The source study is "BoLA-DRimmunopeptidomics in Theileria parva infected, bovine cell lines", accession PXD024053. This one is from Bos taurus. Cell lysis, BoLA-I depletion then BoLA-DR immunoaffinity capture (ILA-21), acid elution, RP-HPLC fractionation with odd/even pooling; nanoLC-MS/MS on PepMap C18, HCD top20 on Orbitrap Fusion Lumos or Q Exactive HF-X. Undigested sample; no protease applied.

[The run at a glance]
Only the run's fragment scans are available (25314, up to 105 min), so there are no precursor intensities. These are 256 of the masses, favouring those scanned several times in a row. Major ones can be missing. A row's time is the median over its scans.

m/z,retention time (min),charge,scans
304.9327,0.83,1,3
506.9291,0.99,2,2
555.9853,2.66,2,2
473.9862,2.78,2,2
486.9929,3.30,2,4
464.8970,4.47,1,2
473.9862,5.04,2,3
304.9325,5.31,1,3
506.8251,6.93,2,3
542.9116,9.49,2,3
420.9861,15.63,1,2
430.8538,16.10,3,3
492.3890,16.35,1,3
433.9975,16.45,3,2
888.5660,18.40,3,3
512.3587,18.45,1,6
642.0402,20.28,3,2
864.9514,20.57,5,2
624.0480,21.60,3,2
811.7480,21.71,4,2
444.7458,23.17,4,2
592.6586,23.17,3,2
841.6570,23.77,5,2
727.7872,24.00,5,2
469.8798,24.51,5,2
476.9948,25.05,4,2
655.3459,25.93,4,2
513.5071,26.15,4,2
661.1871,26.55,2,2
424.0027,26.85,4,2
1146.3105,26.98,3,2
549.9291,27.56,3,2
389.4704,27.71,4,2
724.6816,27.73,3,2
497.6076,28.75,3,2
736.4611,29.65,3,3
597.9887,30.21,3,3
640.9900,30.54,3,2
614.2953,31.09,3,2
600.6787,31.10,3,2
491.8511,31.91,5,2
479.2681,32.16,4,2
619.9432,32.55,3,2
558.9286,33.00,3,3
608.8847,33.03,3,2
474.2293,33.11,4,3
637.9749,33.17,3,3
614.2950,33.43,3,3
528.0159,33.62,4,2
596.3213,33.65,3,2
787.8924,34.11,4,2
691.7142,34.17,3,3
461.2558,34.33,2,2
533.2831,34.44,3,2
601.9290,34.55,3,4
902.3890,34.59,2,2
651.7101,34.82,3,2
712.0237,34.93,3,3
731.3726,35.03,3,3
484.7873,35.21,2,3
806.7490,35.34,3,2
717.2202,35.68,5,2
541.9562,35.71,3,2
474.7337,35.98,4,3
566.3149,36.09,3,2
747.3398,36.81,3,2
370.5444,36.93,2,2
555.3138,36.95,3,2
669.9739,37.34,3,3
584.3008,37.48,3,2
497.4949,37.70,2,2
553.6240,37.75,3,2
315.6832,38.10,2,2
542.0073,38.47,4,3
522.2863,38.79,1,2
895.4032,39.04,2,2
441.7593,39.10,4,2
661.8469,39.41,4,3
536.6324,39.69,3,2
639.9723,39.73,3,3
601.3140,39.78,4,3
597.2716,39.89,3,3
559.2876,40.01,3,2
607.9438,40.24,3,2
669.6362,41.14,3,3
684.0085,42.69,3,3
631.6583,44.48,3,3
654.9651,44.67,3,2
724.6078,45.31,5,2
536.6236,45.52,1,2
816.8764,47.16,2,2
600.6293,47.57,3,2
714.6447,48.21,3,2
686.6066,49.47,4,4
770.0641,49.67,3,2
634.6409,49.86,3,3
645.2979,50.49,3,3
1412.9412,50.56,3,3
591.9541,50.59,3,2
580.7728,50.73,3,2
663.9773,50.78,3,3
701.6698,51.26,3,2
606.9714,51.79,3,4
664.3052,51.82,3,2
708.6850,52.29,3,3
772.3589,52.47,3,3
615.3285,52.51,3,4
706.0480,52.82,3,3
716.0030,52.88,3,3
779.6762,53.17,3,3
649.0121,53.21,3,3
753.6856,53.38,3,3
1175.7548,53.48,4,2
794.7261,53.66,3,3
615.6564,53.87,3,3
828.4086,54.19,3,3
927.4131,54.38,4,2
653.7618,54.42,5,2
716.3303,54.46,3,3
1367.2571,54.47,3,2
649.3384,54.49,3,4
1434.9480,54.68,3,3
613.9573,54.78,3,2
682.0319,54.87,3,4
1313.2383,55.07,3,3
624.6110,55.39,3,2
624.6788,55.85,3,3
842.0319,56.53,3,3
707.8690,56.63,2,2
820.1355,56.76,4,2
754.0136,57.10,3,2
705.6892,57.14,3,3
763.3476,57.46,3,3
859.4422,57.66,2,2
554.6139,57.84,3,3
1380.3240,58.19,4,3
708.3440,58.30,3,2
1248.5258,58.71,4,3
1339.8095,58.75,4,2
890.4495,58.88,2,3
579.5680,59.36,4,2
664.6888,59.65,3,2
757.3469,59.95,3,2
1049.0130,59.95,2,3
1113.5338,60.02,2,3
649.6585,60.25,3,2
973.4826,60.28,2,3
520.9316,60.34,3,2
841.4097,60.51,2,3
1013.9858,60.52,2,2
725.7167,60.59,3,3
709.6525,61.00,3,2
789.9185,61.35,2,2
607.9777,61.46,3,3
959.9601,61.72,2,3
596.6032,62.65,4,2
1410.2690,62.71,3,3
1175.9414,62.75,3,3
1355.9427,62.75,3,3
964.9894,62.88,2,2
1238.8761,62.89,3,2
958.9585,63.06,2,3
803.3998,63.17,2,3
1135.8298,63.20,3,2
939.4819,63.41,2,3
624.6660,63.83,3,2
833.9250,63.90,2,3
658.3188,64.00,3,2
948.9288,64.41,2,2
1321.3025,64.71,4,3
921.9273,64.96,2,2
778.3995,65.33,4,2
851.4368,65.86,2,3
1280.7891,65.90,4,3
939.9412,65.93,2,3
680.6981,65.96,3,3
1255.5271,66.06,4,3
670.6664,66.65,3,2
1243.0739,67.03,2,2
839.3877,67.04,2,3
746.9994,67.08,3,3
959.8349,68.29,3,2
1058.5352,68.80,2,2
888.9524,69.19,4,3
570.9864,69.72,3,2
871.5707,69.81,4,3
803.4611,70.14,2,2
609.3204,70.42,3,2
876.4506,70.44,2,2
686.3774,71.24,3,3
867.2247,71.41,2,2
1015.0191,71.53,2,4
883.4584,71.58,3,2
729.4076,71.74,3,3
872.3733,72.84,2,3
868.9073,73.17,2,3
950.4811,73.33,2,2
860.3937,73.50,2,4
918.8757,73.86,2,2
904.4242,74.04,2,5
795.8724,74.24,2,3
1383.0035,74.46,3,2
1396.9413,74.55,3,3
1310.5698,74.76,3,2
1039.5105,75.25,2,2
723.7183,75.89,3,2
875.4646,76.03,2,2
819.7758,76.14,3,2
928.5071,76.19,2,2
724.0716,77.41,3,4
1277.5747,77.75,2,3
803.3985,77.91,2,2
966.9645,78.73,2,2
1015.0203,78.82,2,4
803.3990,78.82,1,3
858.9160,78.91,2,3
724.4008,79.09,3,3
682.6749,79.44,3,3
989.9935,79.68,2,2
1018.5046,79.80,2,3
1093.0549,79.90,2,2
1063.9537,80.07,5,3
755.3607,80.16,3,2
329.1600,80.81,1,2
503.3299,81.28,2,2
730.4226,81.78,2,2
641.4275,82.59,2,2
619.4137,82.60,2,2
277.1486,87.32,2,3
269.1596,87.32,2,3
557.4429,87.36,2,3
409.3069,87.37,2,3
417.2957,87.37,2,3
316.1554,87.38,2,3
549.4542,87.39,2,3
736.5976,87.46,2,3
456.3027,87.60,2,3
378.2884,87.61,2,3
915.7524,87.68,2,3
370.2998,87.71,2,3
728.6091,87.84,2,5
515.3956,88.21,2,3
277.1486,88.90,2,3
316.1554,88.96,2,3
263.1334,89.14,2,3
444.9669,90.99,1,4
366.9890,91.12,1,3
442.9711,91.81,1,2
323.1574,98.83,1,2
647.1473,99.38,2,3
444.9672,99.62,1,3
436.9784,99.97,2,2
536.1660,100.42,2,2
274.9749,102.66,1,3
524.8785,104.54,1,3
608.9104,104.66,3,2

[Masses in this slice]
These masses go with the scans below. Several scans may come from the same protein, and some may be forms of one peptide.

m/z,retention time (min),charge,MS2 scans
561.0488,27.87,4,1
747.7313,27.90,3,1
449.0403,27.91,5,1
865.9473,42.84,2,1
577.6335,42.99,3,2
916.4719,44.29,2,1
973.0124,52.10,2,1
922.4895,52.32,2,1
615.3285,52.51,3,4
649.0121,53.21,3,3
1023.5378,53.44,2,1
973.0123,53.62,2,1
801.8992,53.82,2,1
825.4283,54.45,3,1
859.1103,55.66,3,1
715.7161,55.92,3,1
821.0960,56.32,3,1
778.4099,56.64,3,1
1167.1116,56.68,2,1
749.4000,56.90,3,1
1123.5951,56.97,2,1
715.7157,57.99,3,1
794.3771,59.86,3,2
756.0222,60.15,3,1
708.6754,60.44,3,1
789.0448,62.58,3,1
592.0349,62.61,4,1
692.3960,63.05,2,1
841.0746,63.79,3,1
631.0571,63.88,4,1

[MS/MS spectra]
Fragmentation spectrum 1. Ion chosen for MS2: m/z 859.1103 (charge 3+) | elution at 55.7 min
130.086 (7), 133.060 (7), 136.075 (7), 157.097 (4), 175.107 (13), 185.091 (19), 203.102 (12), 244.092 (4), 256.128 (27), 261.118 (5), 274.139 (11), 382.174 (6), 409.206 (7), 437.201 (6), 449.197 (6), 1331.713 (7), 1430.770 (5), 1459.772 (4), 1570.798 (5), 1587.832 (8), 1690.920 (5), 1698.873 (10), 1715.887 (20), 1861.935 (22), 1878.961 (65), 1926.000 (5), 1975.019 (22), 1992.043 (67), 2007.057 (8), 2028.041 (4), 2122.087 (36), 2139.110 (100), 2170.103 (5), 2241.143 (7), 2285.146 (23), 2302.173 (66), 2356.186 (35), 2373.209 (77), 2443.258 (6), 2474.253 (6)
Candidates, best first:
#1 TTAYFLYQQQGRLDKLTVTSQN	secure, 99%
Protein: Ia antigen-associated invariant chain (CD74, A0A3Q1MEG8)
Fragment assignments:
133.060 y1
136.075 imm(Y)
175.107 a2
185.091 b2-18
203.102 b2
244.092 y2-17
256.128 b3-18
261.118 y2
274.139 b3
382.174 internal AYF
409.206 a4
437.201 b4
449.197 y4
1331.713 y12
1459.772 y13
1570.798 b13
1587.832 y14
1698.873 y15-17
1715.887 y15
1861.935 y16-17
1878.961 y16
1975.019 y17-17
1992.043 y17
2028.041 b17
2122.087 y18-17
2139.110 y18
2285.146 y19-17
2302.173 y19
2356.186 y20-17
2373.209 y20
2443.258 b21
2474.253 y21

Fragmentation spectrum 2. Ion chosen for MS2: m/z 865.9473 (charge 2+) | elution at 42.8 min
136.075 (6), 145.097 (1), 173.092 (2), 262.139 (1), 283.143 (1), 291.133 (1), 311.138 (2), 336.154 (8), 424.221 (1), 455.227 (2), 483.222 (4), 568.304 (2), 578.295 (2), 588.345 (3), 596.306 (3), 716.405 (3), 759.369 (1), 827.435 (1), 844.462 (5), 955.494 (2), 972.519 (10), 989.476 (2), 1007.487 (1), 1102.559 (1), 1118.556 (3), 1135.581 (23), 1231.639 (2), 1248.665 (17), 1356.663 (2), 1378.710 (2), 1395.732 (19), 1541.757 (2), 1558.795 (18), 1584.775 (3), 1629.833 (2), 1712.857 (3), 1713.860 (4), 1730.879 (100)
Candidates, best first:
#1 TAYFLYQQQGRLDK	secure, 99%
Protein: Ia antigen-associated invariant chain (CD74, A0A3Q1MEG8)
Fragment assignments:
136.075 imm(Y)
145.097 a2
173.092 b2
262.139 y2
283.143 internal YF-28
311.138 internal YF
336.154 b3
424.221 internal YFL
455.227 a4
483.222 b4
578.295 b5-18
588.345 y5
596.306 b5
716.405 y6
759.369 b6
827.435 y7-17
844.462 y7
955.494 y8-17
972.519 y8
1118.556 y9-17
1135.581 y9
1231.639 y10-17
1248.665 y10
1356.663 b11
1378.710 y11-17
1395.732 y11
1541.757 y12-17
1558.795 y12
1584.775 b13
1629.833 y13
1730.879 parent

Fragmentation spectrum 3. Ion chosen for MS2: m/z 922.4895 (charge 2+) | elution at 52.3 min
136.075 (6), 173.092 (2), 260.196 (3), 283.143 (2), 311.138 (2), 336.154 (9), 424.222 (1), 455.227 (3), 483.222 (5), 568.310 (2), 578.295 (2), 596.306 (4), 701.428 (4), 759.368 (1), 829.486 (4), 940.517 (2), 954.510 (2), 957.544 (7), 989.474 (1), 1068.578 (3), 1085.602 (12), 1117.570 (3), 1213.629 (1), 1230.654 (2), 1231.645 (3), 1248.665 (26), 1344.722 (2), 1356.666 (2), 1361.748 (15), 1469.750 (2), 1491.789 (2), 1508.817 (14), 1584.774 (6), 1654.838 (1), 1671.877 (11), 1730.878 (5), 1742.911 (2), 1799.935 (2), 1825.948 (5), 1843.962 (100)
Relative to scan 2, this peptide measures about 113.08 Da heavier. The peaks in common include scan 2's b2, b3, b4, b5, b6, b11 and b13. Shifted by that mass: scan 2's y5 to 701.428 (y6 here), y6 to 829.486 (y7 here), y7 to 957.544 (y8 here), y8 to 1085.602 (y9 here), y9 to 1248.665 (y10 here).
Candidates, best first:
#1 TAYFLYQQQGRLDKL	secure, 99%
Protein: Ia antigen-associated invariant chain (CD74, A0A3Q1MEG8)
Fragment assignments:
136.075 imm(Y)
173.092 b2
260.196 y2
283.143 internal YF-28
311.138 internal YF
336.154 b3
424.222 internal YFL
455.227 a4
483.222 b4
568.310 a5
578.295 b5-18
596.306 b5
701.428 y6
759.368 b6
829.486 y7
940.517 y8-17
957.544 y8
1068.578 y9-17
1085.602 y9
1230.654 y10-18
1231.645 y10-17
1248.665 y10
1344.722 y11-17
1356.666 b11
1361.748 y11
1469.750 b12
1491.789 y12-17
1508.817 y12
1584.774 b13
1671.877 y13
1742.911 y14
1843.962 parent

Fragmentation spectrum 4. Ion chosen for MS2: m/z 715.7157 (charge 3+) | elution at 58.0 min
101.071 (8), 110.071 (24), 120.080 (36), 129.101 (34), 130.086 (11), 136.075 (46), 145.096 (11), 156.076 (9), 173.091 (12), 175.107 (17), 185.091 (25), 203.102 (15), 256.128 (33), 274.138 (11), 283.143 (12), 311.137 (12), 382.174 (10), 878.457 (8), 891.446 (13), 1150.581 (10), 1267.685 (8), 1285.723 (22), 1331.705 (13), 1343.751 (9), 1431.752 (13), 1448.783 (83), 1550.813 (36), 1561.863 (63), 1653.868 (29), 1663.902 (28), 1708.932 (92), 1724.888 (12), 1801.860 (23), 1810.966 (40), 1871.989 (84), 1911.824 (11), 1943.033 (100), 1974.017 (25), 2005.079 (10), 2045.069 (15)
Against scan 1, the neutral mass is about 430.18 Da lighter. Recurring here: scan 1's b2 and b3. Shifted by that mass: that scan's y15 to 1285.723 (y11 here), y16 to 1448.783 (y12 here), y17 to 1561.863 (y13 here), y18 to 1708.932 (y14 here), y19 to 1871.989 (y15 here).
Candidates, best first:
#1 TTAYFLYQQQGRLDKLTV	probable, 90%
Protein: Ia antigen-associated invariant chain (CD74, A0A3Q1MEG8)
Fragment assignments:
101.071 imm(Q)
120.080 imm(F)
136.075 imm(Y)
145.096 internal TA-28
173.091 internal TA
175.107 a2
185.091 b2-18
203.102 b2
256.128 b3-18
274.138 b3
283.143 internal YF-28
311.137 internal YF
382.174 internal AYF
1285.723 y11
1431.752 y12-17
1448.783 y12
1561.863 y13
1708.932 y14
1871.989 y15
1943.033 y16

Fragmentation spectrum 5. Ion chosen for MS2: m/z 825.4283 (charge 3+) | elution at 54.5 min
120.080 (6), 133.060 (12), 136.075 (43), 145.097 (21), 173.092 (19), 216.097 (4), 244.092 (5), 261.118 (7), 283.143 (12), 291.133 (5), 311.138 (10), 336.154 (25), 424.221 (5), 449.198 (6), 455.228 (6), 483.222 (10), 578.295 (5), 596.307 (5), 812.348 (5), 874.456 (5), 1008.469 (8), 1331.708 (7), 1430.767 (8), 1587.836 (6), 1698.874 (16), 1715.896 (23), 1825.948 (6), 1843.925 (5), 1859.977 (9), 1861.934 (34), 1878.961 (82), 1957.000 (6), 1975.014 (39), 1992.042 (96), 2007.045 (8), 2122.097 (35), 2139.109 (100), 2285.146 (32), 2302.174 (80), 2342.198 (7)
Compared with scan 1, this peptide measures about 101.05 Da lighter. Shared peaks include scan 1's y2, y4, y14, y15, y16, y17, y18 and y19. Moved by the same mass: scan 1's b3 to 173.092 (b2 here), b4 to 336.154 (b3 here), b21 to 2342.198 (b20 here).
Candidates, best first:
#1 TAYFLYQQQGRLDKLTVTSQN	secure, 99%
Protein: Ia antigen-associated invariant chain (CD74, A0A3Q1MEG8)
Fragment assignments:
120.080 imm(F)
133.060 y1
136.075 imm(Y)
145.097 a2
173.092 b2
216.097 internal SQ
244.092 y2-17
261.118 y2
283.143 internal YF-28
311.138 internal YF
336.154 b3
424.221 internal YFL
449.198 y4
455.228 a4
483.222 b4
578.295 b5-18
596.307 b5
1587.836 y14
1698.874 y15-17
1715.896 y15
1825.948 b15
1861.934 y16-17
1878.961 y16
1975.014 y17-17
1992.042 y17
2122.097 y18-17
2139.109 y18
2285.146 y19-17
2302.174 y19
2342.198 b20

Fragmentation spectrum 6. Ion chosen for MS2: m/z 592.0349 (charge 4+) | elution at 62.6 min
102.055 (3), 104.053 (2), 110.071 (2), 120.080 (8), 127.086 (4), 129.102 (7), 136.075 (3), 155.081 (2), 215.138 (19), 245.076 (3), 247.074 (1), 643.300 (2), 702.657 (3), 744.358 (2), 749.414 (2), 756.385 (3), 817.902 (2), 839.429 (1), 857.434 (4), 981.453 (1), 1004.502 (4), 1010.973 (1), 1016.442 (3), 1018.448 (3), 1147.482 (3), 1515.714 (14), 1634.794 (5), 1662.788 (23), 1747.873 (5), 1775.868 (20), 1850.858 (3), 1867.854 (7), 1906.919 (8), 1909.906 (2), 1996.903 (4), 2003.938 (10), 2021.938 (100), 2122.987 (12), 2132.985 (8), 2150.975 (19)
Candidates, best first:
#1 GPSSDKALTFMKDHFLMDEPV	secure, 99%
Protein: Semaphorin-4A (SEMA4A, Q5EA85)
Fragment assignments:
102.055 imm(E)
104.053 imm(M)
110.071 imm(H)
120.080 imm(F)
127.086 a2
155.081 b2
215.138 y2
245.076 internal DE
247.074 internal MD
643.300 b7
756.385 b8
839.429 b9-18
857.434 b9
1004.502 b10
1515.714 b14
1634.794 a15
1662.788 b15
1747.873 a16
1775.868 b16
1906.919 b17
2003.938 b18-18
2021.938 b18
2122.987 a19
2132.985 b19-18
2150.975 b19

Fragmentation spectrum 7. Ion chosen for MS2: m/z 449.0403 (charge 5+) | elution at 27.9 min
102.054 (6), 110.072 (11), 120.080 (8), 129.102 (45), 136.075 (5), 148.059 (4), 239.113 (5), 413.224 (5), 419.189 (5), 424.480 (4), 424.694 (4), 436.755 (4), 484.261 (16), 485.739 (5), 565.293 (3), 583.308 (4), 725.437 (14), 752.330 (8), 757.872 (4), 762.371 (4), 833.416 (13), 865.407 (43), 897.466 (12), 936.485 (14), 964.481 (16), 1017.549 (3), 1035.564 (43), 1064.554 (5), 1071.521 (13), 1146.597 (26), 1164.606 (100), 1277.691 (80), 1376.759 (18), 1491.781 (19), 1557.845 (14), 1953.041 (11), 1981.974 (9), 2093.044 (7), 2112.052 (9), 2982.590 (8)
Candidates, best first:
#1 IKQHNEDVLEYKRRNGLE	secure, 99%
Protein: NADH dehydrogenase [ubiquinone] 1 subunit C1, mitochondrial (NDUFC1, Q02376)
Fragment assignments:
102.054 imm(E)
110.072 imm(H)
136.075 imm(Y)
148.059 y1
424.694 b7-17^2
436.755 y7^2
865.407 b7
936.485 a8
964.481 b8
1017.549 y8-18
1035.564 y8
1064.554 y17^2
1146.597 y9-18
1164.606 y9
1277.691 y10
1376.759 y11
1491.781 y12
1981.974 y16-18

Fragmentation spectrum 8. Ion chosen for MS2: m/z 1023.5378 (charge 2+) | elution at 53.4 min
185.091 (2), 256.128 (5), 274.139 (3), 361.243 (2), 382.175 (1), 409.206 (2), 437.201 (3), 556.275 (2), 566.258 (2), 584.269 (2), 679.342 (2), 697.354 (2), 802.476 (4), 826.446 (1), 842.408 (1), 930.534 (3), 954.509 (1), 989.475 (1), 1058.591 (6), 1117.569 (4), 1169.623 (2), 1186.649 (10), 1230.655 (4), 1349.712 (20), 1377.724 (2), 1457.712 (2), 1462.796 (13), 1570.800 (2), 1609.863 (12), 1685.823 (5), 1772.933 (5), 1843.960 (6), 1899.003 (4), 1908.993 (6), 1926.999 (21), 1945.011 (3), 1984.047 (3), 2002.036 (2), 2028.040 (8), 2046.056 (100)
Relative to scan 4, the neutral mass is about 99.06 Da lighter. The peaks in common include scan 4's b3. Shifted by that mass: scan 4's y11 to 1186.649 (y10 here), y12 to 1349.712 (y11 here), y13 to 1462.796 (y12 here), y14 to 1609.863 (y13 here), y15 to 1772.933 (y14 here).
Candidates, best first:
#1 TTAYFLYQQQGRLDKLT	secure, 99%
Protein: Ia antigen-associated invariant chain (CD74, A0A3Q1MEG8)
Fragment assignments:
185.091 b2-18
256.128 b3-18
274.139 b3
361.243 y3
382.175 internal AYF
409.206 a4
437.201 b4
556.275 a5
566.258 b5-18
584.269 b5
679.342 b6-18
697.354 b6
802.476 y7
842.408 b7-18
930.534 y8
1058.591 y9
1169.623 y10-17
1186.649 y10
1349.712 y11
1457.712 b12
1462.796 y12
1570.800 b13
1609.863 y13
1685.823 b14
1772.933 y14
1843.960 y15
1899.003 a16
1908.993 b16-18
1926.999 b16
1945.011 y16
2046.056 parent

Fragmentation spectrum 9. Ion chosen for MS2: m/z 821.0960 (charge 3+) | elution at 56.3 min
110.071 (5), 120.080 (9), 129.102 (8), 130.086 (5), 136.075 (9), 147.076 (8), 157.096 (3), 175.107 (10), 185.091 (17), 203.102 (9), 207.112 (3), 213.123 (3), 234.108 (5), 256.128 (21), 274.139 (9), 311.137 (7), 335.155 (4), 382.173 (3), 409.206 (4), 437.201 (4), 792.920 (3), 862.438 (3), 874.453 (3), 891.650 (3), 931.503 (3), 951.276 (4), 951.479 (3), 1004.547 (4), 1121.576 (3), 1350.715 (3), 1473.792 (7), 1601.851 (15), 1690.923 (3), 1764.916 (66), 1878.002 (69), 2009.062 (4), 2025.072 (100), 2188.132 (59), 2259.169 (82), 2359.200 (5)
Relative to scan 1, this peptide measures about 114.04 Da lighter. Shared peaks include that scan's b2, b3 and b4. Moved by the same mass: scan 1's y2 to 147.076 (y1 here), y4 to 335.155 (y3 here), y14 to 1473.792 (y13 here), y15 to 1601.851 (y14 here), y16 to 1764.916 (y15 here).
Candidates, best first:
#1 TTAYFLYQQQGRLDKLTVTSQ	secure, 99%
Protein: Ia antigen-associated invariant chain (CD74, A0A3Q1MEG8)
Fragment assignments:
120.080 imm(F)
136.075 imm(Y)
147.076 y1
175.107 a2
185.091 b2-18
203.102 b2
234.108 y2
256.128 b3-18
274.139 b3
311.137 internal YF
335.155 y3
382.173 internal AYF
409.206 a4
437.201 b4
792.920 y14-17^2
874.453 y8-17
1121.576 y19-17^2
1473.792 y13
1601.851 y14
1764.916 y15
1878.002 y16
2025.072 y17
2188.132 y18
2259.169 y19

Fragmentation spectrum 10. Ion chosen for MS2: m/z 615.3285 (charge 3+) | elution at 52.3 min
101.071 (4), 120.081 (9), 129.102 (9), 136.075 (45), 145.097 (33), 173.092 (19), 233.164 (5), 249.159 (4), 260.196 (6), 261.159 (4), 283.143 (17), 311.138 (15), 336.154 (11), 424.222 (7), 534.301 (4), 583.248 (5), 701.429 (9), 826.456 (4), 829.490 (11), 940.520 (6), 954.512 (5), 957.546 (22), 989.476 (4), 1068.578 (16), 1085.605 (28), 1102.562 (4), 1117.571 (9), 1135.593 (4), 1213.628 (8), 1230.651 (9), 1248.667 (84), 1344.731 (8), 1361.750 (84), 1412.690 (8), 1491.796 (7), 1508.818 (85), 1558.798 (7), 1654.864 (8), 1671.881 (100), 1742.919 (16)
The same neutral mass as scan 3, at another charge and at about the same time. Shared peaks include that scan's y7, y8, y9, y10, y11, y12, y13 and y14.
Candidates, best first:
#1 TAYFLYQQQGRLDKL	secure, 99%
Protein: Ia antigen-associated invariant chain (CD74, A0A3Q1MEG8)
Fragment assignments:
101.071 imm(Q)
120.081 imm(F)
136.075 imm(Y)
145.097 a2
173.092 b2
233.164 internal FL-28
260.196 y2
261.159 internal FL
283.143 internal YF-28
311.138 internal YF
336.154 b3
424.222 internal YFL
534.301 y9-18^2
701.429 y6
829.490 y7
940.520 y8-17
957.546 y8
1068.578 y9-17
1085.605 y9
1230.651 y10-18
1248.667 y10
1344.731 y11-17
1361.750 y11
1491.796 y12-17
1508.818 y12
1654.864 y13-17
1671.881 y13
1742.919 y14

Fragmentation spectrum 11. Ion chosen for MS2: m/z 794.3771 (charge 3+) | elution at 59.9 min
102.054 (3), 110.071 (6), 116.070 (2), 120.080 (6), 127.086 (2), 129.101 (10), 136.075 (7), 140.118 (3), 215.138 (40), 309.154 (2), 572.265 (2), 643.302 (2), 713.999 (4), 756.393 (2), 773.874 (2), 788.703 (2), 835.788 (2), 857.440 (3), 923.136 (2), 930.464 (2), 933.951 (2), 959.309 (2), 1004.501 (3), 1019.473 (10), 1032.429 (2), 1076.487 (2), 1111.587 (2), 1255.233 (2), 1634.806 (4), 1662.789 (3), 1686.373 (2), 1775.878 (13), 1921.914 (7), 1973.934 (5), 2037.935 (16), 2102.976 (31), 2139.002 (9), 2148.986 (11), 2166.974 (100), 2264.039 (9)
Compared with scan 6, this peptide measures about 16.00 Da heavier. The peaks in common include scan 6's b7, b8, b9, b10, b15, b16 and y2. Moved by the same mass: scan 6's b18 to 2037.935, b19 to 2166.974.
Candidates, best first:
#1 GPSSDKALTFMKDHFLM(ox)DEPV	probable, 90%
#2 GPSSDKALTFM(ox)KDHFLMDEPV	outside chance, 5%
Positional isomers that this scan does not fully resolve.
Protein: Semaphorin-4A (SEMA4A, Q5EA85)
Fragment assignments (best match):
102.054 imm(E)
110.071 imm(H)
120.080 imm(F)
127.086 a2
215.138 y2
572.265 b6
643.302 b7
756.393 b8
788.703 parent-17^3
857.440 b9
1004.501 b10
1019.473 b18^2
1662.789 b15
1775.878 b16
1973.934 b18-64
2037.935 b18
2102.976 b19-64
2166.974 b19
2264.039 b20

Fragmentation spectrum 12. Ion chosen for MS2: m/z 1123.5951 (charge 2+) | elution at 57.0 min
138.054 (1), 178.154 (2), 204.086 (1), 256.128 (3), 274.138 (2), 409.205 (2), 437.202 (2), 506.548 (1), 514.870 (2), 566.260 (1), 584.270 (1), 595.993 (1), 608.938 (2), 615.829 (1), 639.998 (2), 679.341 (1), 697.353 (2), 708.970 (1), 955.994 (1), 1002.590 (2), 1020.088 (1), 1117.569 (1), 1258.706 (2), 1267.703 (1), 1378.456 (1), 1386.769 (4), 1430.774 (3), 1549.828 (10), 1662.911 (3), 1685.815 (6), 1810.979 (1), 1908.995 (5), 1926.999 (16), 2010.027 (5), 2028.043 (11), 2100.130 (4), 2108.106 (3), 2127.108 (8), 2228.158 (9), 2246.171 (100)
Against scan 4, the neutral mass is about 101.05 Da heavier. The peaks in common include that scan's b3. Moved by the same mass: that scan's y11 to 1386.769 (y12 here), y12 to 1549.828 (y13 here), y13 to 1662.911 (y14 here).
Candidates, best first:
#1 TTAYFLYQQQGRLDKLTVT	secure, 99%
Protein: Ia antigen-associated invariant chain (CD74, A0A3Q1MEG8)
Fragment assignments:
256.128 b3-18
274.138 b3
409.205 a4
437.202 b4
566.260 b5-18
584.270 b5
679.341 b6-18
697.353 b6
1002.590 y9
1258.706 y11
1386.769 y12
1549.828 y13
1662.911 y14
1685.815 b14
1908.995 b16-18
1926.999 b16
2010.027 b17-18
2028.043 b17
2127.108 b18
2246.171 parent

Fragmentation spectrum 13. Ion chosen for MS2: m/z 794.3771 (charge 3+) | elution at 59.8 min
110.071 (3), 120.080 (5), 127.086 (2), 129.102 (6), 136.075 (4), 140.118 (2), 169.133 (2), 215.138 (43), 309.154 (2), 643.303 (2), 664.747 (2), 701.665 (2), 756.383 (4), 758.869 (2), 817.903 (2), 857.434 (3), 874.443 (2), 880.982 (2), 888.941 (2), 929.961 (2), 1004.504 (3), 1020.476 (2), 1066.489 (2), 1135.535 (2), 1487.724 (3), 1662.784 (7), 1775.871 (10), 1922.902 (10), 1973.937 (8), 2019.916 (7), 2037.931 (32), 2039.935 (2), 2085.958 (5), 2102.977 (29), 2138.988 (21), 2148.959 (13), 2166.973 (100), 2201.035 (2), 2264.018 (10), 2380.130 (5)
Same precursor as scan 11 and at about the same time. Recurring here: that scan's b9, b10, b15, b16, b18, b19, b20 and y2.
Candidates, best first:
#1 GPSSDKALTFMKDHFLM(ox)DEPV	secure, 98%
Protein: Semaphorin-4A (SEMA4A, Q5EA85)
Fragment assignments:
110.071 imm(H)
120.080 imm(F)
127.086 a2
215.138 y2
643.303 b7
756.383 b8
857.434 b9
1004.504 b10
1135.535 b11
1662.784 b15
1775.871 b16
1922.902 b17
1973.937 b18-64
2019.916 b18-18
2037.931 b18
2102.977 b19-64
2138.988 a19
2148.959 b19-18
2166.973 b19
2264.018 b20

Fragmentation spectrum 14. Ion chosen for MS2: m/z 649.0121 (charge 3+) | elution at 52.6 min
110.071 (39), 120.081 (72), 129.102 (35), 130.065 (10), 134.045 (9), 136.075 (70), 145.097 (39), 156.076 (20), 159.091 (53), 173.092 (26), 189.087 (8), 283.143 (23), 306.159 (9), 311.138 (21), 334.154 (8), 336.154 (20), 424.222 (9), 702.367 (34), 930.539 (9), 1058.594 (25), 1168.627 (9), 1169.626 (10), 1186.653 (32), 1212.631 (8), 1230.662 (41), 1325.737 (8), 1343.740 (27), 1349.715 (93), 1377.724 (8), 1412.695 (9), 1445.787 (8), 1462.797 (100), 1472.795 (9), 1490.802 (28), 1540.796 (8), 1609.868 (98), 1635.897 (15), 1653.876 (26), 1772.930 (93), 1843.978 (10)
Relative to scan 8, the neutral mass is about 101.05 Da lighter. Recurring here: that scan's y8, y9, y10, y11, y12, y13, y14 and y15. Moved by the same mass: that scan's b3 to 173.092 (b2 here), b4 to 336.154 (b3 here).
Candidates, best first:
#1 TAYFLYQQQGRLDKLT	secure, 99%
Protein: Ia antigen-associated invariant chain (CD74, A0A3Q1MEG8)
Fragment assignments:
120.081 imm(F)
136.075 imm(Y)
145.097 a2
173.092 b2
283.143 internal YF-28
311.138 internal YF
336.154 b3
424.222 internal YFL
930.539 y8
1058.594 y9
1169.626 y10-17
1186.653 y10
1349.715 y11
1462.797 y12
1609.868 y13
1772.930 y14
1843.978 y15

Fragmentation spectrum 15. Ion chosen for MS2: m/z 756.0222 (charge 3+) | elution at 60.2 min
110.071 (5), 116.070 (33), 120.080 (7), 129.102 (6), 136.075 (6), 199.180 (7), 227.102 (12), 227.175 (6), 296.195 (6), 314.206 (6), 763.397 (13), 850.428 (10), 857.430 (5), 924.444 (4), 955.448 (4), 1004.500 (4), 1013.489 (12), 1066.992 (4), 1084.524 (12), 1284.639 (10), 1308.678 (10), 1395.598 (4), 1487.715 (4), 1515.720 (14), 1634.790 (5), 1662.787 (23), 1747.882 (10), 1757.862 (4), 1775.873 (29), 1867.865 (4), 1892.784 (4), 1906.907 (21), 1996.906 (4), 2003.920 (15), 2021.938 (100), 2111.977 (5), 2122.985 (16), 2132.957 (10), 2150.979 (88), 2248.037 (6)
Relative to scan 6, this peptide measures about 99.07 Da lighter. Recurring here: scan 6's b9, b10, b14, b15, b16, b17, b18 and b19. Moved by the same mass: that scan's y2 to 116.070 (y1 here).
Candidates, best first:
#1 GPSSDKALTFMKDHFLMDEP	probable, 90%
Protein: Semaphorin-4A (SEMA4A, Q5EA85)
Fragment assignments:
110.071 imm(H)
116.070 y1
120.080 imm(F)
227.102 y2-18
857.430 b9
1004.500 b10
1066.992 b19-18^2
1515.720 b14
1634.790 a15
1662.787 b15
1747.882 a16
1757.862 b16-18
1775.873 b16
1906.907 b17
2003.920 b18-18
2021.938 b18
2111.977 y18
2122.985 a19
2132.957 b19-18
2150.979 b19

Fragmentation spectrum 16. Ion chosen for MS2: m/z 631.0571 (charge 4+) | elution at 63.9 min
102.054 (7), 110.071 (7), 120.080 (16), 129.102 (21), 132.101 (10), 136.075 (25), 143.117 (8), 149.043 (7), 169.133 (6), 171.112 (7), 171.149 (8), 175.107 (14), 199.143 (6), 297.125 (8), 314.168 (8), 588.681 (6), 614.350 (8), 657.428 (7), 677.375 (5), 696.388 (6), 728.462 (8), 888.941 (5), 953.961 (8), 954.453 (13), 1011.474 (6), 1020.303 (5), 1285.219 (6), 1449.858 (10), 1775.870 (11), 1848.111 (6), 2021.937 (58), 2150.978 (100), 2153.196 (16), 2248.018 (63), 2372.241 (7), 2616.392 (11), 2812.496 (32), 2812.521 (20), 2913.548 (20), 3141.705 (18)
Compared with scan 6, this peptide measures about 156.09 Da heavier. Recurring here: that scan's b16, b18 and b19.
Candidates, best first:
#1 GPSSDKALTFMKDHFLMDEPVVG	probable, 90%
Protein: Semaphorin-4A (SEMA4A, Q5EA85)
Fragment assignments:
102.054 imm(E)
110.071 imm(H)
120.080 imm(F)
171.149 internal VV-28
175.107 y2
199.143 internal VV
953.961 b17^2
1011.474 b18^2
1775.870 b16
2021.937 b18
2150.978 b19
2248.018 b20

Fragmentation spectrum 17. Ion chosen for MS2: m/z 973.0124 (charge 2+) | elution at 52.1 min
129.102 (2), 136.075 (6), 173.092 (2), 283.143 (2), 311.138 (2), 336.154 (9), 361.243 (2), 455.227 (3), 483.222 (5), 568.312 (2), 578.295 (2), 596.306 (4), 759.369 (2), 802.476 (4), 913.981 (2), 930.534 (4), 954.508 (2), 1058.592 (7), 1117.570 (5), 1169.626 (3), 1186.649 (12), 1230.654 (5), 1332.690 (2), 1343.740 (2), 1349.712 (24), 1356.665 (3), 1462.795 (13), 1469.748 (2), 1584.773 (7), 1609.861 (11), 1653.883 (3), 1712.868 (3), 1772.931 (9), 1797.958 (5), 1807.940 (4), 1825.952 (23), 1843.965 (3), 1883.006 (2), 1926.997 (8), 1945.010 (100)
Same neutral mass as scan 14, in a different charge state. Shared peaks include that scan's y8, y9, y10, y11, y12, y13, y14 and y15.
Candidates, best first:
#1 TAYFLYQQQGRLDKLT	secure, 99%
Protein: Ia antigen-associated invariant chain (CD74, A0A3Q1MEG8)
Fragment assignments:
136.075 imm(Y)
173.092 b2
283.143 internal YF-28
311.138 internal YF
336.154 b3
361.243 y3
455.227 a4
483.222 b4
568.312 a5
578.295 b5-18
596.306 b5
759.369 b6
802.476 y7
930.534 y8
1058.592 y9
1169.626 y10-17
1186.649 y10
1332.690 y11-17
1349.712 y11
1356.665 b11
1462.795 y12
1469.748 b12
1584.773 b13
1609.861 y13
1712.868 b14
1772.931 y14
1797.958 a15
1807.940 b15-18
1825.952 b15
1843.965 y15
1945.010 parent

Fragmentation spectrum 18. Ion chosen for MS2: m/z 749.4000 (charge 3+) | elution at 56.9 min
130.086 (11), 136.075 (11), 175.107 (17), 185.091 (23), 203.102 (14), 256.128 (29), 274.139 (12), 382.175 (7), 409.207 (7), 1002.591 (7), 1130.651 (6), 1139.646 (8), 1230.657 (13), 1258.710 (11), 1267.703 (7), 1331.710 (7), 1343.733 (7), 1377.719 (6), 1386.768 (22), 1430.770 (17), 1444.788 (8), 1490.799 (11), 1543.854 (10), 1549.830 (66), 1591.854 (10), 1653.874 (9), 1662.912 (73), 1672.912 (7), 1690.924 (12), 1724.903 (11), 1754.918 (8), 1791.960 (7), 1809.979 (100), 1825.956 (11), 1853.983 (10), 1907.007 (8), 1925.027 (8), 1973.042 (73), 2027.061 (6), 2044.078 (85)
Same neutral mass as scan 12, in a different charge state and at about the same time. Shared peaks include scan 12's b3, y9, y11, y12, y13 and y14.
Candidates, best first:
#1 TTAYFLYQQQGRLDKLTVT	secure, 99%
Protein: Ia antigen-associated invariant chain (CD74, A0A3Q1MEG8)
Fragment assignments:
136.075 imm(Y)
175.107 a2
185.091 b2-18
203.102 b2
256.128 b3-18
274.139 b3
382.175 internal AYF
1002.591 y9
1130.651 y10
1258.710 y11
1386.768 y12
1549.830 y13
1662.912 y14
1791.960 y15-18
1809.979 y15
1973.042 y16
2027.061 y17-17
2044.078 y17

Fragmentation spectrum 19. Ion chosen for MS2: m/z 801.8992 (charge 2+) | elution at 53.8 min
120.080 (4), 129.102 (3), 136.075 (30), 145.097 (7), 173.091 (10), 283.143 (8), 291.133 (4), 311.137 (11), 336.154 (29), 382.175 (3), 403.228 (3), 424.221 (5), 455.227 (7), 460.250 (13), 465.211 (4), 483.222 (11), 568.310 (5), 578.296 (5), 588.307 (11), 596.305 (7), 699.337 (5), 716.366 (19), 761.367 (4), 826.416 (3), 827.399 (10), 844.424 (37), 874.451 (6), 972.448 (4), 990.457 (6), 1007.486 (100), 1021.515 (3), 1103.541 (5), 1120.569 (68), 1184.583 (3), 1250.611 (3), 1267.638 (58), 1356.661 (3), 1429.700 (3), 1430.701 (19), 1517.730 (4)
Against scan 2, the neutral mass is about 128.10 Da lighter. The peaks in common include that scan's b2, b3, b4, b5 and b11. Moved by the same mass: scan 2's y5 to 460.250 (y4 here), y6 to 588.307 (y5 here), y7 to 716.366 (y6 here), y8 to 844.424 (y7 here), y9 to 1007.486 (y8 here).
Candidates, best first:
#1 TAYFLYQQQGRLD	secure, 99%
Protein: Ia antigen-associated invariant chain (CD74, A0A3Q1MEG8)
Fragment assignments:
120.080 imm(F)
136.075 imm(Y)
145.097 a2
173.091 b2
283.143 internal YF-28
311.137 internal YF
336.154 b3
382.175 internal AYF
403.228 y3
424.221 internal YFL
455.227 a4
460.250 y4
465.211 b4-18
483.222 b4
568.310 a5
578.296 b5-18
588.307 y5
596.305 b5
699.337 y6-17
716.366 y6
826.416 y7-18
827.399 y7-17
844.424 y7
990.457 y8-17
1007.486 y8
1103.541 y9-17
1120.569 y9
1250.611 y10-17
1267.638 y10
1356.661 b11
1430.701 y11

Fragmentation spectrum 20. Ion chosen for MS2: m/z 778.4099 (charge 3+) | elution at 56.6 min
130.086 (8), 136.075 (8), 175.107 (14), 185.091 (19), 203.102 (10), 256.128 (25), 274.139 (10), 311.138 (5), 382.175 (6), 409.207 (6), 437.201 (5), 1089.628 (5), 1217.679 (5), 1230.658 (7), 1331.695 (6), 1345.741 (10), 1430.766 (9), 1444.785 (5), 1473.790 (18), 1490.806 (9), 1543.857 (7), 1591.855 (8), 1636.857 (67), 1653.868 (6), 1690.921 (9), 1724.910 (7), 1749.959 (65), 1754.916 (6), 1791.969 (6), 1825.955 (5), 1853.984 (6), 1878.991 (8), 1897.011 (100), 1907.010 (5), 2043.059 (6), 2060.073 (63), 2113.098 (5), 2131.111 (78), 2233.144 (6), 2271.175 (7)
Relative to scan 18, the neutral mass is about 87.03 Da heavier. Shared peaks include that scan's b2 and b3. Moved by the same mass: that scan's y9 to 1089.628 (y10 here), y10 to 1217.679 (y11 here), y11 to 1345.741 (y12 here), y12 to 1473.790 (y13 here), y13 to 1636.857 (y14 here).
Candidates, best first:
#1 TTAYFLYQQQGRLDKLTVTS	probable, 90%
Protein: Ia antigen-associated invariant chain (CD74, A0A3Q1MEG8)
Fragment assignments:
136.075 imm(Y)
175.107 a2
185.091 b2-18
203.102 b2
256.128 b3-18
274.139 b3
311.138 internal YF
382.175 internal AYF
409.207 a4
437.201 b4
1089.628 y10
1217.679 y11
1345.741 y12
1473.790 y13
1636.857 y14
1878.991 y16-18
1897.011 y16
2043.059 y17-17
2060.073 y17
2113.098 y18-18
2131.111 y18

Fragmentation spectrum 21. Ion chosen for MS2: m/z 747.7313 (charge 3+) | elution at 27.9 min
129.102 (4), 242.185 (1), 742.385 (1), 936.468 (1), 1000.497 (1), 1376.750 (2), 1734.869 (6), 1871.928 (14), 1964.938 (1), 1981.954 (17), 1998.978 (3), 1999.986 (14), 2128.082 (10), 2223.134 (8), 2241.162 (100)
Candidates, best first:
#1 IKQHNEDVLEYKRRNGLE	probable, 90%
Protein: NADH dehydrogenase [ubiquinone] 1 subunit C1, mitochondrial (NDUFC1, Q02376)
Fragment assignments:
242.185 b2
936.468 y15^2
1000.497 y16^2
1376.750 y11
1734.869 y14
1871.928 y15
1999.986 y16
2128.082 y17
2241.162 parent

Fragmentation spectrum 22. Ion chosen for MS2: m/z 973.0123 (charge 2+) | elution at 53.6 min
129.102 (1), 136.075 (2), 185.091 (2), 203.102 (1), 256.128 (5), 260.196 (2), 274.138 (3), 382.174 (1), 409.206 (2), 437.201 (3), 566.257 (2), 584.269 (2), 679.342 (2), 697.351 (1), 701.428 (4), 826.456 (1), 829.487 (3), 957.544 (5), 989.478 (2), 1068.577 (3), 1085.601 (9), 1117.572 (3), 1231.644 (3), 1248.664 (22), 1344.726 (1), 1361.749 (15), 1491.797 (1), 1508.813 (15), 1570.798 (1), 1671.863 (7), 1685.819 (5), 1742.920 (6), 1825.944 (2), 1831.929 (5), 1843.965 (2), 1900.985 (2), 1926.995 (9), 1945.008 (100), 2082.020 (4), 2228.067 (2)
Compared with scan 3, the neutral mass is about 101.05 Da heavier. The peaks in common include scan 3's y6, y7, y8, y9, y10, y11, y12 and y14. Moved by the same mass: that scan's b2 to 274.138 (b3 here), b3 to 437.201 (b4 here), b4 to 584.269 (b5 here), b5 to 697.351 (b6 here), b12 to 1570.798 (b13 here).
Candidates, best first:
#1 TTAYFLYQQQGRLDKL	secure, 99%
Protein: Ia antigen-associated invariant chain (CD74, A0A3Q1MEG8)
Fragment assignments:
136.075 imm(Y)
185.091 b2-18
203.102 b2
256.128 b3-18
260.196 y2
274.138 b3
382.174 internal AYF
409.206 a4
437.201 b4
566.257 b5-18
584.269 b5
679.342 b6-18
697.351 b6
701.428 y6
829.487 y7
957.544 y8
1068.577 y9-17
1085.601 y9
1231.644 y10-17
1248.664 y10
1344.726 y11-17
1361.749 y11
1491.797 y12-17
1508.813 y12
1570.798 b13
1685.819 b14
1742.920 y14
1825.944 y15-18
1843.965 y15
1945.008 parent

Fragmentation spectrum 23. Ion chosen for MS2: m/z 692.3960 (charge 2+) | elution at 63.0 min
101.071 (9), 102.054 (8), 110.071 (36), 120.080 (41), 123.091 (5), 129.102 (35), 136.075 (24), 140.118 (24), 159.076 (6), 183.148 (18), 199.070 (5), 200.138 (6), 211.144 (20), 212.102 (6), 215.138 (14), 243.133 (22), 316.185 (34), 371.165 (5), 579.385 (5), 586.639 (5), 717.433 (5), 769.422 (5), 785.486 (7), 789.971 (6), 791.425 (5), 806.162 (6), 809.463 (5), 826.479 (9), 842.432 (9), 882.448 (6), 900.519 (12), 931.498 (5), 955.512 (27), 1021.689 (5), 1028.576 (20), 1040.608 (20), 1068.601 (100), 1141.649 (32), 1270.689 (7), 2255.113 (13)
Candidates, best first:
#1 IELQDSRLLPIS	secure, 99%
Protein: Semaphorin-4A (SEMA4A, Q5EA85)
Fragment assignments:
101.071 imm(Q)
102.054 imm(E)
183.148 internal LP-28
211.144 internal LP
215.138 a2
243.133 b2
316.185 y3
785.486 y7
842.432 b7
900.519 y8
955.512 b8
1028.576 y9
1040.608 a9
1068.601 b9
1141.649 y10
1270.689 y11

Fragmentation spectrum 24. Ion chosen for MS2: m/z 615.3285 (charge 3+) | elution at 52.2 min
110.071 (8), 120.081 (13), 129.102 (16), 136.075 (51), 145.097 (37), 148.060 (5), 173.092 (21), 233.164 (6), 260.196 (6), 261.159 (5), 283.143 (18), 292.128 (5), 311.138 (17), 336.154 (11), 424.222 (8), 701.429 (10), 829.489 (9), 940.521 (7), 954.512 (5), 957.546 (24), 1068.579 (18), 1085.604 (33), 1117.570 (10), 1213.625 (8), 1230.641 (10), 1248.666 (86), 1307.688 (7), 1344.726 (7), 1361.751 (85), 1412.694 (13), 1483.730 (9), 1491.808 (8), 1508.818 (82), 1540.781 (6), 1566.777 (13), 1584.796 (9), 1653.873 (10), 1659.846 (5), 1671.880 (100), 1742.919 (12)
The same precursor as scan 10 and at about the same time. The peaks in common include scan 10's y7, y8, y9, y10, y11, y12, y13 and y14.
Candidates, best first:
#1 TAYFLYQQQGRLDKL	secure, 99%
Protein: Ia antigen-associated invariant chain (CD74, A0A3Q1MEG8)
Fragment assignments:
120.081 imm(F)
136.075 imm(Y)
145.097 a2
173.092 b2
233.164 internal FL-28
260.196 y2
261.159 internal FL
283.143 internal YF-28
292.128 internal YQ
311.138 internal YF
336.154 b3
424.222 internal YFL
701.429 y6
829.489 y7
940.521 y8-17
957.546 y8
1068.579 y9-17
1085.604 y9
1248.666 y10
1344.726 y11-17
1361.751 y11
1508.818 y12
1566.777 b13-18
1653.873 y13-18
1671.880 y13
1742.919 y14

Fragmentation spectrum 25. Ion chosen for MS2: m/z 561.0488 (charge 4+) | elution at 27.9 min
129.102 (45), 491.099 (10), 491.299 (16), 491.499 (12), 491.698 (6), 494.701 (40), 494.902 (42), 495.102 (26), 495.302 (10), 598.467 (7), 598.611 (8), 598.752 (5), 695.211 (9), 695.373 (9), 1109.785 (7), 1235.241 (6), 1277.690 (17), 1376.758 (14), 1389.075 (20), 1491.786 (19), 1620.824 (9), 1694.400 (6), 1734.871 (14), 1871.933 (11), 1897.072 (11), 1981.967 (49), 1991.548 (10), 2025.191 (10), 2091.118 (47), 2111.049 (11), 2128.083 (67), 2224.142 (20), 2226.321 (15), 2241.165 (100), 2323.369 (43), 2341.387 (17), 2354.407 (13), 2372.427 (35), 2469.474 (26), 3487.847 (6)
The same neutral mass as scan 7, at another charge and at about the same time. Recurring here: that scan's y10, y11 and y12.
Candidates, best first:
#1 IKQHNEDVLEYKRRNGLE	probable, 90%
Protein: NADH dehydrogenase [ubiquinone] 1 subunit C1, mitochondrial (NDUFC1, Q02376)
Fragment assignments:
1277.690 y10
1376.758 y11
1491.786 y12
1620.824 y13
1734.871 y14
1871.933 y15
1981.967 y16-18
2111.049 y17-17
2128.083 y17
2241.165 parent

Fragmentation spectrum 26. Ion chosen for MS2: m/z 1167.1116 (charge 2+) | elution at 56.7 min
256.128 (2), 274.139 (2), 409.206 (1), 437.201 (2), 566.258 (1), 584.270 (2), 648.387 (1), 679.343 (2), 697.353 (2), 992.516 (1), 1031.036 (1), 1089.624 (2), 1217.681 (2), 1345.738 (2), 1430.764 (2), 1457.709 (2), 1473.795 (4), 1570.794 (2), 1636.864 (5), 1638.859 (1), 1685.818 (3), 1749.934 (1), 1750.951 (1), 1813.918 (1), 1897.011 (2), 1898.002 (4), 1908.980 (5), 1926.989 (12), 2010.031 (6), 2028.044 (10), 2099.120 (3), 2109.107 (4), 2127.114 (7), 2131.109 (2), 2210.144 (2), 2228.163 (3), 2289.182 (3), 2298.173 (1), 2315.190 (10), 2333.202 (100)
Same neutral mass as scan 20, in a different charge state and at about the same time. The peaks in common include scan 20's b4, y10, y11, y12, y13, y14, y16 and y18.
Candidates, best first:
#1 TTAYFLYQQQGRLDKLTVTS	secure, 99%
Protein: Ia antigen-associated invariant chain (CD74, A0A3Q1MEG8)
Fragment assignments:
256.128 b3-18
274.139 b3
409.206 a4
437.201 b4
566.258 b5-18
584.270 b5
648.387 y6
679.343 b6-18
697.353 b6
1089.624 y10
1217.681 y11
1345.738 y12
1457.709 b12
1473.795 y13
1570.794 b13
1636.864 y14
1685.818 b14
1749.934 y15
1750.951 y15 isotope
1813.918 b15
1897.011 y16
1898.002 y16 isotope
1908.980 b16-18
1926.989 b16
2010.031 b17-18
2028.044 b17
2099.120 a18
2109.107 b18-18
2127.114 b18
2131.109 y18
2210.144 b19-18
2228.163 b19
2333.202 parent

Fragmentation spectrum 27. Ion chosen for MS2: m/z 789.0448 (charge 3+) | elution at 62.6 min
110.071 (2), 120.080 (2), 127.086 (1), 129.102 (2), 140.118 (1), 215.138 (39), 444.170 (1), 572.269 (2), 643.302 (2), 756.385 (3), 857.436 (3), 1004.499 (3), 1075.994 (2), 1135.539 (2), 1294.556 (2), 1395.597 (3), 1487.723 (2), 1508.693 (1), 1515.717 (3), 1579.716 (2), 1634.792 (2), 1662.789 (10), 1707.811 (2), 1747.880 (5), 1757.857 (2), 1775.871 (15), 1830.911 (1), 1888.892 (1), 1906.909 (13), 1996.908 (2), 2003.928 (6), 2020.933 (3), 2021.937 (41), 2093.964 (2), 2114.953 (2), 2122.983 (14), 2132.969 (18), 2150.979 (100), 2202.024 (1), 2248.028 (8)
Same neutral mass as scan 6, at another charge and at about the same time. Shared peaks include that scan's b10, b14, b15, b16, b17, b18, b19 and y2.
Candidates, best first:
#1 GPSSDKALTFMKDHFLMDEPV	secure, 99%
Protein: Semaphorin-4A (SEMA4A, Q5EA85)
Fragment assignments:
110.071 imm(H)
120.080 imm(F)
127.086 a2
215.138 y2
444.170 b5
572.269 b6
643.302 b7
756.385 b8
857.436 b9
1004.499 b10
1075.994 b19^2
1135.539 b11
1487.723 a14
1508.693 y12
1515.717 b14
1634.792 a15
1662.789 b15
1747.880 a16
1757.857 b16-18
1775.871 b16
1888.892 b17-18
1906.909 b17
2003.928 b18-18
2021.937 b18
2122.983 a19
2132.969 b19-18
2150.979 b19
2248.028 b20

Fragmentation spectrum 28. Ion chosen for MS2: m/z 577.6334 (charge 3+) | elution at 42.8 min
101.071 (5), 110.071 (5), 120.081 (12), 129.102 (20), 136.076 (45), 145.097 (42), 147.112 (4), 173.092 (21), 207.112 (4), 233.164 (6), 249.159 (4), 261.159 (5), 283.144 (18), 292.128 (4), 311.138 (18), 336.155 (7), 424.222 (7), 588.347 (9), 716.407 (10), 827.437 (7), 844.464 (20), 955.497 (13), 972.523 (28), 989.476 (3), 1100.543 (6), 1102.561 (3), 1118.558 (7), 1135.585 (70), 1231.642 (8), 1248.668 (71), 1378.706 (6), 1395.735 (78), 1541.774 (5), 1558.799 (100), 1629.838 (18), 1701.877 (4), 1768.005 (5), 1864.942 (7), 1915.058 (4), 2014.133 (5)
The same neutral mass as scan 2, at another charge and at about the same time. Shared peaks include that scan's y6, y7, y8, y9, y10, y11, y12 and y13.
Candidates, best first:
#1 TAYFLYQQQGRLDK	secure, 99%
Protein: Ia antigen-associated invariant chain (CD74, A0A3Q1MEG8)
Fragment assignments:
101.071 imm(Q)
120.081 imm(F)
129.102 y1-18
136.076 imm(Y)
145.097 a2
147.112 y1
173.092 b2
233.164 internal FL-28
261.159 internal FL
283.144 internal YF-28
292.128 internal YQ
311.138 internal YF
336.155 b3
424.222 internal YFL
588.347 y5
716.407 y6
827.437 y7-17
844.464 y7
955.497 y8-17
972.523 y8
1118.558 y9-17
1135.585 y9
1231.642 y10-17
1248.668 y10
1378.706 y11-17
1395.735 y11
1541.774 y12-17
1558.799 y12
1629.838 y13

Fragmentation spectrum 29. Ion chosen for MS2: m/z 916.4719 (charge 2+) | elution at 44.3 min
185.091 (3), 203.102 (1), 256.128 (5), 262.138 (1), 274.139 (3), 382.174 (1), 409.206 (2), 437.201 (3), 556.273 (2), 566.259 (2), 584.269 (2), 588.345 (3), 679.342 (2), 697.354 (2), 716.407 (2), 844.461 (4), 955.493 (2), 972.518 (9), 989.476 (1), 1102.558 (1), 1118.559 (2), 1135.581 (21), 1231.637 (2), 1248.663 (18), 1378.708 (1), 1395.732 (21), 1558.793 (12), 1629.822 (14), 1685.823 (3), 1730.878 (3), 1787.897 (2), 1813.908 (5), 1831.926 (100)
Compared with scan 2, this peptide measures about 101.05 Da heavier. Recurring here: that scan's y6, y7, y8, y9, y10, y11, y12 and y13. Shifted by that mass: that scan's b2 to 274.139 (b3 here), b3 to 437.201 (b4 here), b4 to 584.269 (b5 here), b5 to 697.354 (b6 here), b13 to 1685.823 (b14 here).
Candidates, best first:
#1 TTAYFLYQQQGRLDK	secure, 99%
Protein: Ia antigen-associated invariant chain (CD74, A0A3Q1MEG8)
Fragment assignments:
185.091 b2-18
203.102 b2
256.128 b3-18
262.138 y2
274.139 b3
382.174 internal AYF
409.206 a4
437.201 b4
556.273 a5
566.259 b5-18
584.269 b5
588.345 y5
679.342 b6-18
697.354 b6
716.407 y6
844.461 y7
955.493 y8-17
972.518 y8
1118.559 y9-17
1135.581 y9
1231.637 y10-17
1248.663 y10
1378.708 y11-17
1395.732 y11
1558.793 y12
1629.822 y13
1685.823 b14
1730.878 y14
1831.926 parent

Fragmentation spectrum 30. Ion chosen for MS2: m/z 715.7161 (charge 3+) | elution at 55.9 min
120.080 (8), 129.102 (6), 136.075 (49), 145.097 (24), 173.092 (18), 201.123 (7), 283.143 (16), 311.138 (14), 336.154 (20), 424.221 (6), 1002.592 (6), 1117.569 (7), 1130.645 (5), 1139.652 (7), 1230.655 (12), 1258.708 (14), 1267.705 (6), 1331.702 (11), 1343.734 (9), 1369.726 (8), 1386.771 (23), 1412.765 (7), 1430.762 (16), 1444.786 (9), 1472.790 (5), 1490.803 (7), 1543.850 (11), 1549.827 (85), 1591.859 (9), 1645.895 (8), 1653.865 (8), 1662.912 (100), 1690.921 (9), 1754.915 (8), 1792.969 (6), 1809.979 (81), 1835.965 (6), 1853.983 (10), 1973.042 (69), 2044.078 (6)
Relative to scan 12, the neutral mass is about 101.05 Da lighter. Shared peaks include scan 12's y9, y11, y12, y13 and y14. Shifted by that mass: scan 12's b3 to 173.092 (b2 here), b4 to 336.154 (b3 here).
Candidates, best first:
#1 TAYFLYQQQGRLDKLTVT	secure, 99%
Protein: Ia antigen-associated invariant chain (CD74, A0A3Q1MEG8)
Fragment assignments:
120.080 imm(F)
136.075 imm(Y)
145.097 a2
173.092 b2
201.123 y2-18
283.143 internal YF-28
311.138 internal YF
336.154 b3
424.221 internal YFL
1002.592 y9
1130.645 y10
1258.708 y11
1369.726 y12-17
1386.771 y12
1549.827 y13
1645.895 y14-17
1662.912 y14
1809.979 y15
1973.042 y16
2044.078 y17

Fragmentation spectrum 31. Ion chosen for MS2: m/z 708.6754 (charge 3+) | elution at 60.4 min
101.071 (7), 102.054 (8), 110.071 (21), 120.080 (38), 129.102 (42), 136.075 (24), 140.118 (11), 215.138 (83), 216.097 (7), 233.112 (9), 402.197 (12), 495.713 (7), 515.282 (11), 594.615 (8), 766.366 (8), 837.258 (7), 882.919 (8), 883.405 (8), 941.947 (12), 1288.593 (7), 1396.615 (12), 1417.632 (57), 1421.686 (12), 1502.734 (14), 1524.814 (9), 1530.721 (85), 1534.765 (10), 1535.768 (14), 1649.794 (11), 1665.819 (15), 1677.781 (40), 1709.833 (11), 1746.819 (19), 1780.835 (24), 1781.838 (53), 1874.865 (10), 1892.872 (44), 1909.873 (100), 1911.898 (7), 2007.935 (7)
Compared with scan 6, the neutral mass is about 241.11 Da lighter. The peaks in common include scan 6's y2. Moved by the same mass: that scan's b7 to 402.197 (b4 here), b8 to 515.282 (b5 here), b15 to 1421.686 (b12 here), b16 to 1534.765 (b13 here), b17 to 1665.819 (b14 here).
Candidates, best first:
#1 SDKALTFMKDHFLMDEPV	probable, 90%
Protein: Semaphorin-4A (SEMA4A, Q5EA85)
Fragment assignments:
102.054 imm(E)
110.071 imm(H)
120.080 imm(F)
215.138 y2
402.197 b4
515.282 b5
1421.686 b12
1534.765 b13
1535.768 b13 isotope
1665.819 b14
1780.835 b15
1909.873 b16

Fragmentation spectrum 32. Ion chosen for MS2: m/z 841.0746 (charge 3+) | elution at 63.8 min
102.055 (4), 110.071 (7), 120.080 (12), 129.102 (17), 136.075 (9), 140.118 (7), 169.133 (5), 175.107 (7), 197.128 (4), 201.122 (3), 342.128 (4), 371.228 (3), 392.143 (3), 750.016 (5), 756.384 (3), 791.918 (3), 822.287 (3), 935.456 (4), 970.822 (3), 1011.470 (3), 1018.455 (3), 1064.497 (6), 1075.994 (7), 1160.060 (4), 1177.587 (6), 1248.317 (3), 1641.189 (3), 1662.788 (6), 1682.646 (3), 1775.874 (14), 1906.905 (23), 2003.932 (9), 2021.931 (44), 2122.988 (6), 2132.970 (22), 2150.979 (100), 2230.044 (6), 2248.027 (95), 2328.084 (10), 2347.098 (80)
The same neutral mass as scan 16, in a different charge state and at about the same time. Shared peaks include scan 16's b16, b18, b18^2, b19, b20 and y2.
Candidates, best first:
#1 GPSSDKALTFMKDHFLMDEPVVG	probable, 90%
Protein: Semaphorin-4A (SEMA4A, Q5EA85)
Fragment assignments:
102.055 imm(E)
110.071 imm(H)
120.080 imm(F)
169.133 internal PV-28
175.107 y2
197.128 internal PV
342.128 internal DEP
371.228 y4
756.384 b8
1011.470 b18^2
1075.994 b19^2
1662.788 b15
1775.874 b16
1906.905 b17
2003.932 b18-18
2021.931 b18
2122.988 a19
2132.970 b19-18
2150.979 b19
2230.044 b20-18
2248.027 b20
2347.098 b21

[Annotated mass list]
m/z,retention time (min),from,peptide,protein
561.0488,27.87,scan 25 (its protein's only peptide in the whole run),IKQHNEDVLEYKRRNGLE,NDUFC1 (rests on one peptide)
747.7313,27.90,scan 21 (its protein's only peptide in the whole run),IKQHNEDVLEYKRRNGLE,NDUFC1 (rests on one peptide)
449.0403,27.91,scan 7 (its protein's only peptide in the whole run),IKQHNEDVLEYKRRNGLE,NDUFC1 (rests on one peptide)
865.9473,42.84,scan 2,TAYFLYQQQGRLDK,CD74
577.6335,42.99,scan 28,TAYFLYQQQGRLDK,CD74
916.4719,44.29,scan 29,TTAYFLYQQQGRLDK,CD74
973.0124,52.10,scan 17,TAYFLYQQQGRLDKLT,CD74
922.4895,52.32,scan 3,TAYFLYQQQGRLDKL,CD74
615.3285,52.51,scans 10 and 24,TAYFLYQQQGRLDKL,CD74
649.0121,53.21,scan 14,TAYFLYQQQGRLDKLT,CD74
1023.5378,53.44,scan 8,TTAYFLYQQQGRLDKLT,CD74
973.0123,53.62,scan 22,TTAYFLYQQQGRLDKL,CD74
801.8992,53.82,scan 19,TAYFLYQQQGRLD,CD74
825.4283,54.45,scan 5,TAYFLYQQQGRLDKLTVTSQN,CD74
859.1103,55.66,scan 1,TTAYFLYQQQGRLDKLTVTSQN,CD74
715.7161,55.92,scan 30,TAYFLYQQQGRLDKLTVT,CD74
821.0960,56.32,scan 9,TTAYFLYQQQGRLDKLTVTSQ,CD74
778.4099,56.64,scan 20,TTAYFLYQQQGRLDKLTVTS,CD74
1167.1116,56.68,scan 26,TTAYFLYQQQGRLDKLTVTS,CD74
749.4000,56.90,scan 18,TTAYFLYQQQGRLDKLTVT,CD74
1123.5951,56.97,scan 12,TTAYFLYQQQGRLDKLTVT,CD74
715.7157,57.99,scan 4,TTAYFLYQQQGRLDKLTV,CD74
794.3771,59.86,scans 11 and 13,GPSSDKALTFMKDHFLM(ox)DEPV,SEMA4A
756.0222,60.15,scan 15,GPSSDKALTFMKDHFLMDEP,SEMA4A
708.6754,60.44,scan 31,SDKALTFMKDHFLMDEPV,SEMA4A
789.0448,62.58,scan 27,GPSSDKALTFMKDHFLMDEPV,SEMA4A
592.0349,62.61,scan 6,GPSSDKALTFMKDHFLMDEPV,SEMA4A
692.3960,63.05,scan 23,IELQDSRLLPIS,SEMA4A
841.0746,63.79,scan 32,GPSSDKALTFMKDHFLMDEPVVG,SEMA4A
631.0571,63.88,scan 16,GPSSDKALTFMKDHFLMDEPVVG,SEMA4A

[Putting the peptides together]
- Scans 1, 2, 3, 4, 5, 8, 9, 10, 12, 14, 17, 18, 19, 20, 22, 24, 26, 28, 29 and 30: 14 peptides of Ia antigen-associated invariant chain (CD74, A0A3Q1MEG8). These scans cover residues 50-71 of its 268 residues.
- Scans 6, 11, 13, 15, 16, 23, 27, 31 and 32: 5 peptides of Semaphorin-4A (SEMA4A, Q5EA85). These scans cover residues 155-166 and 383-405 of its 762 residues.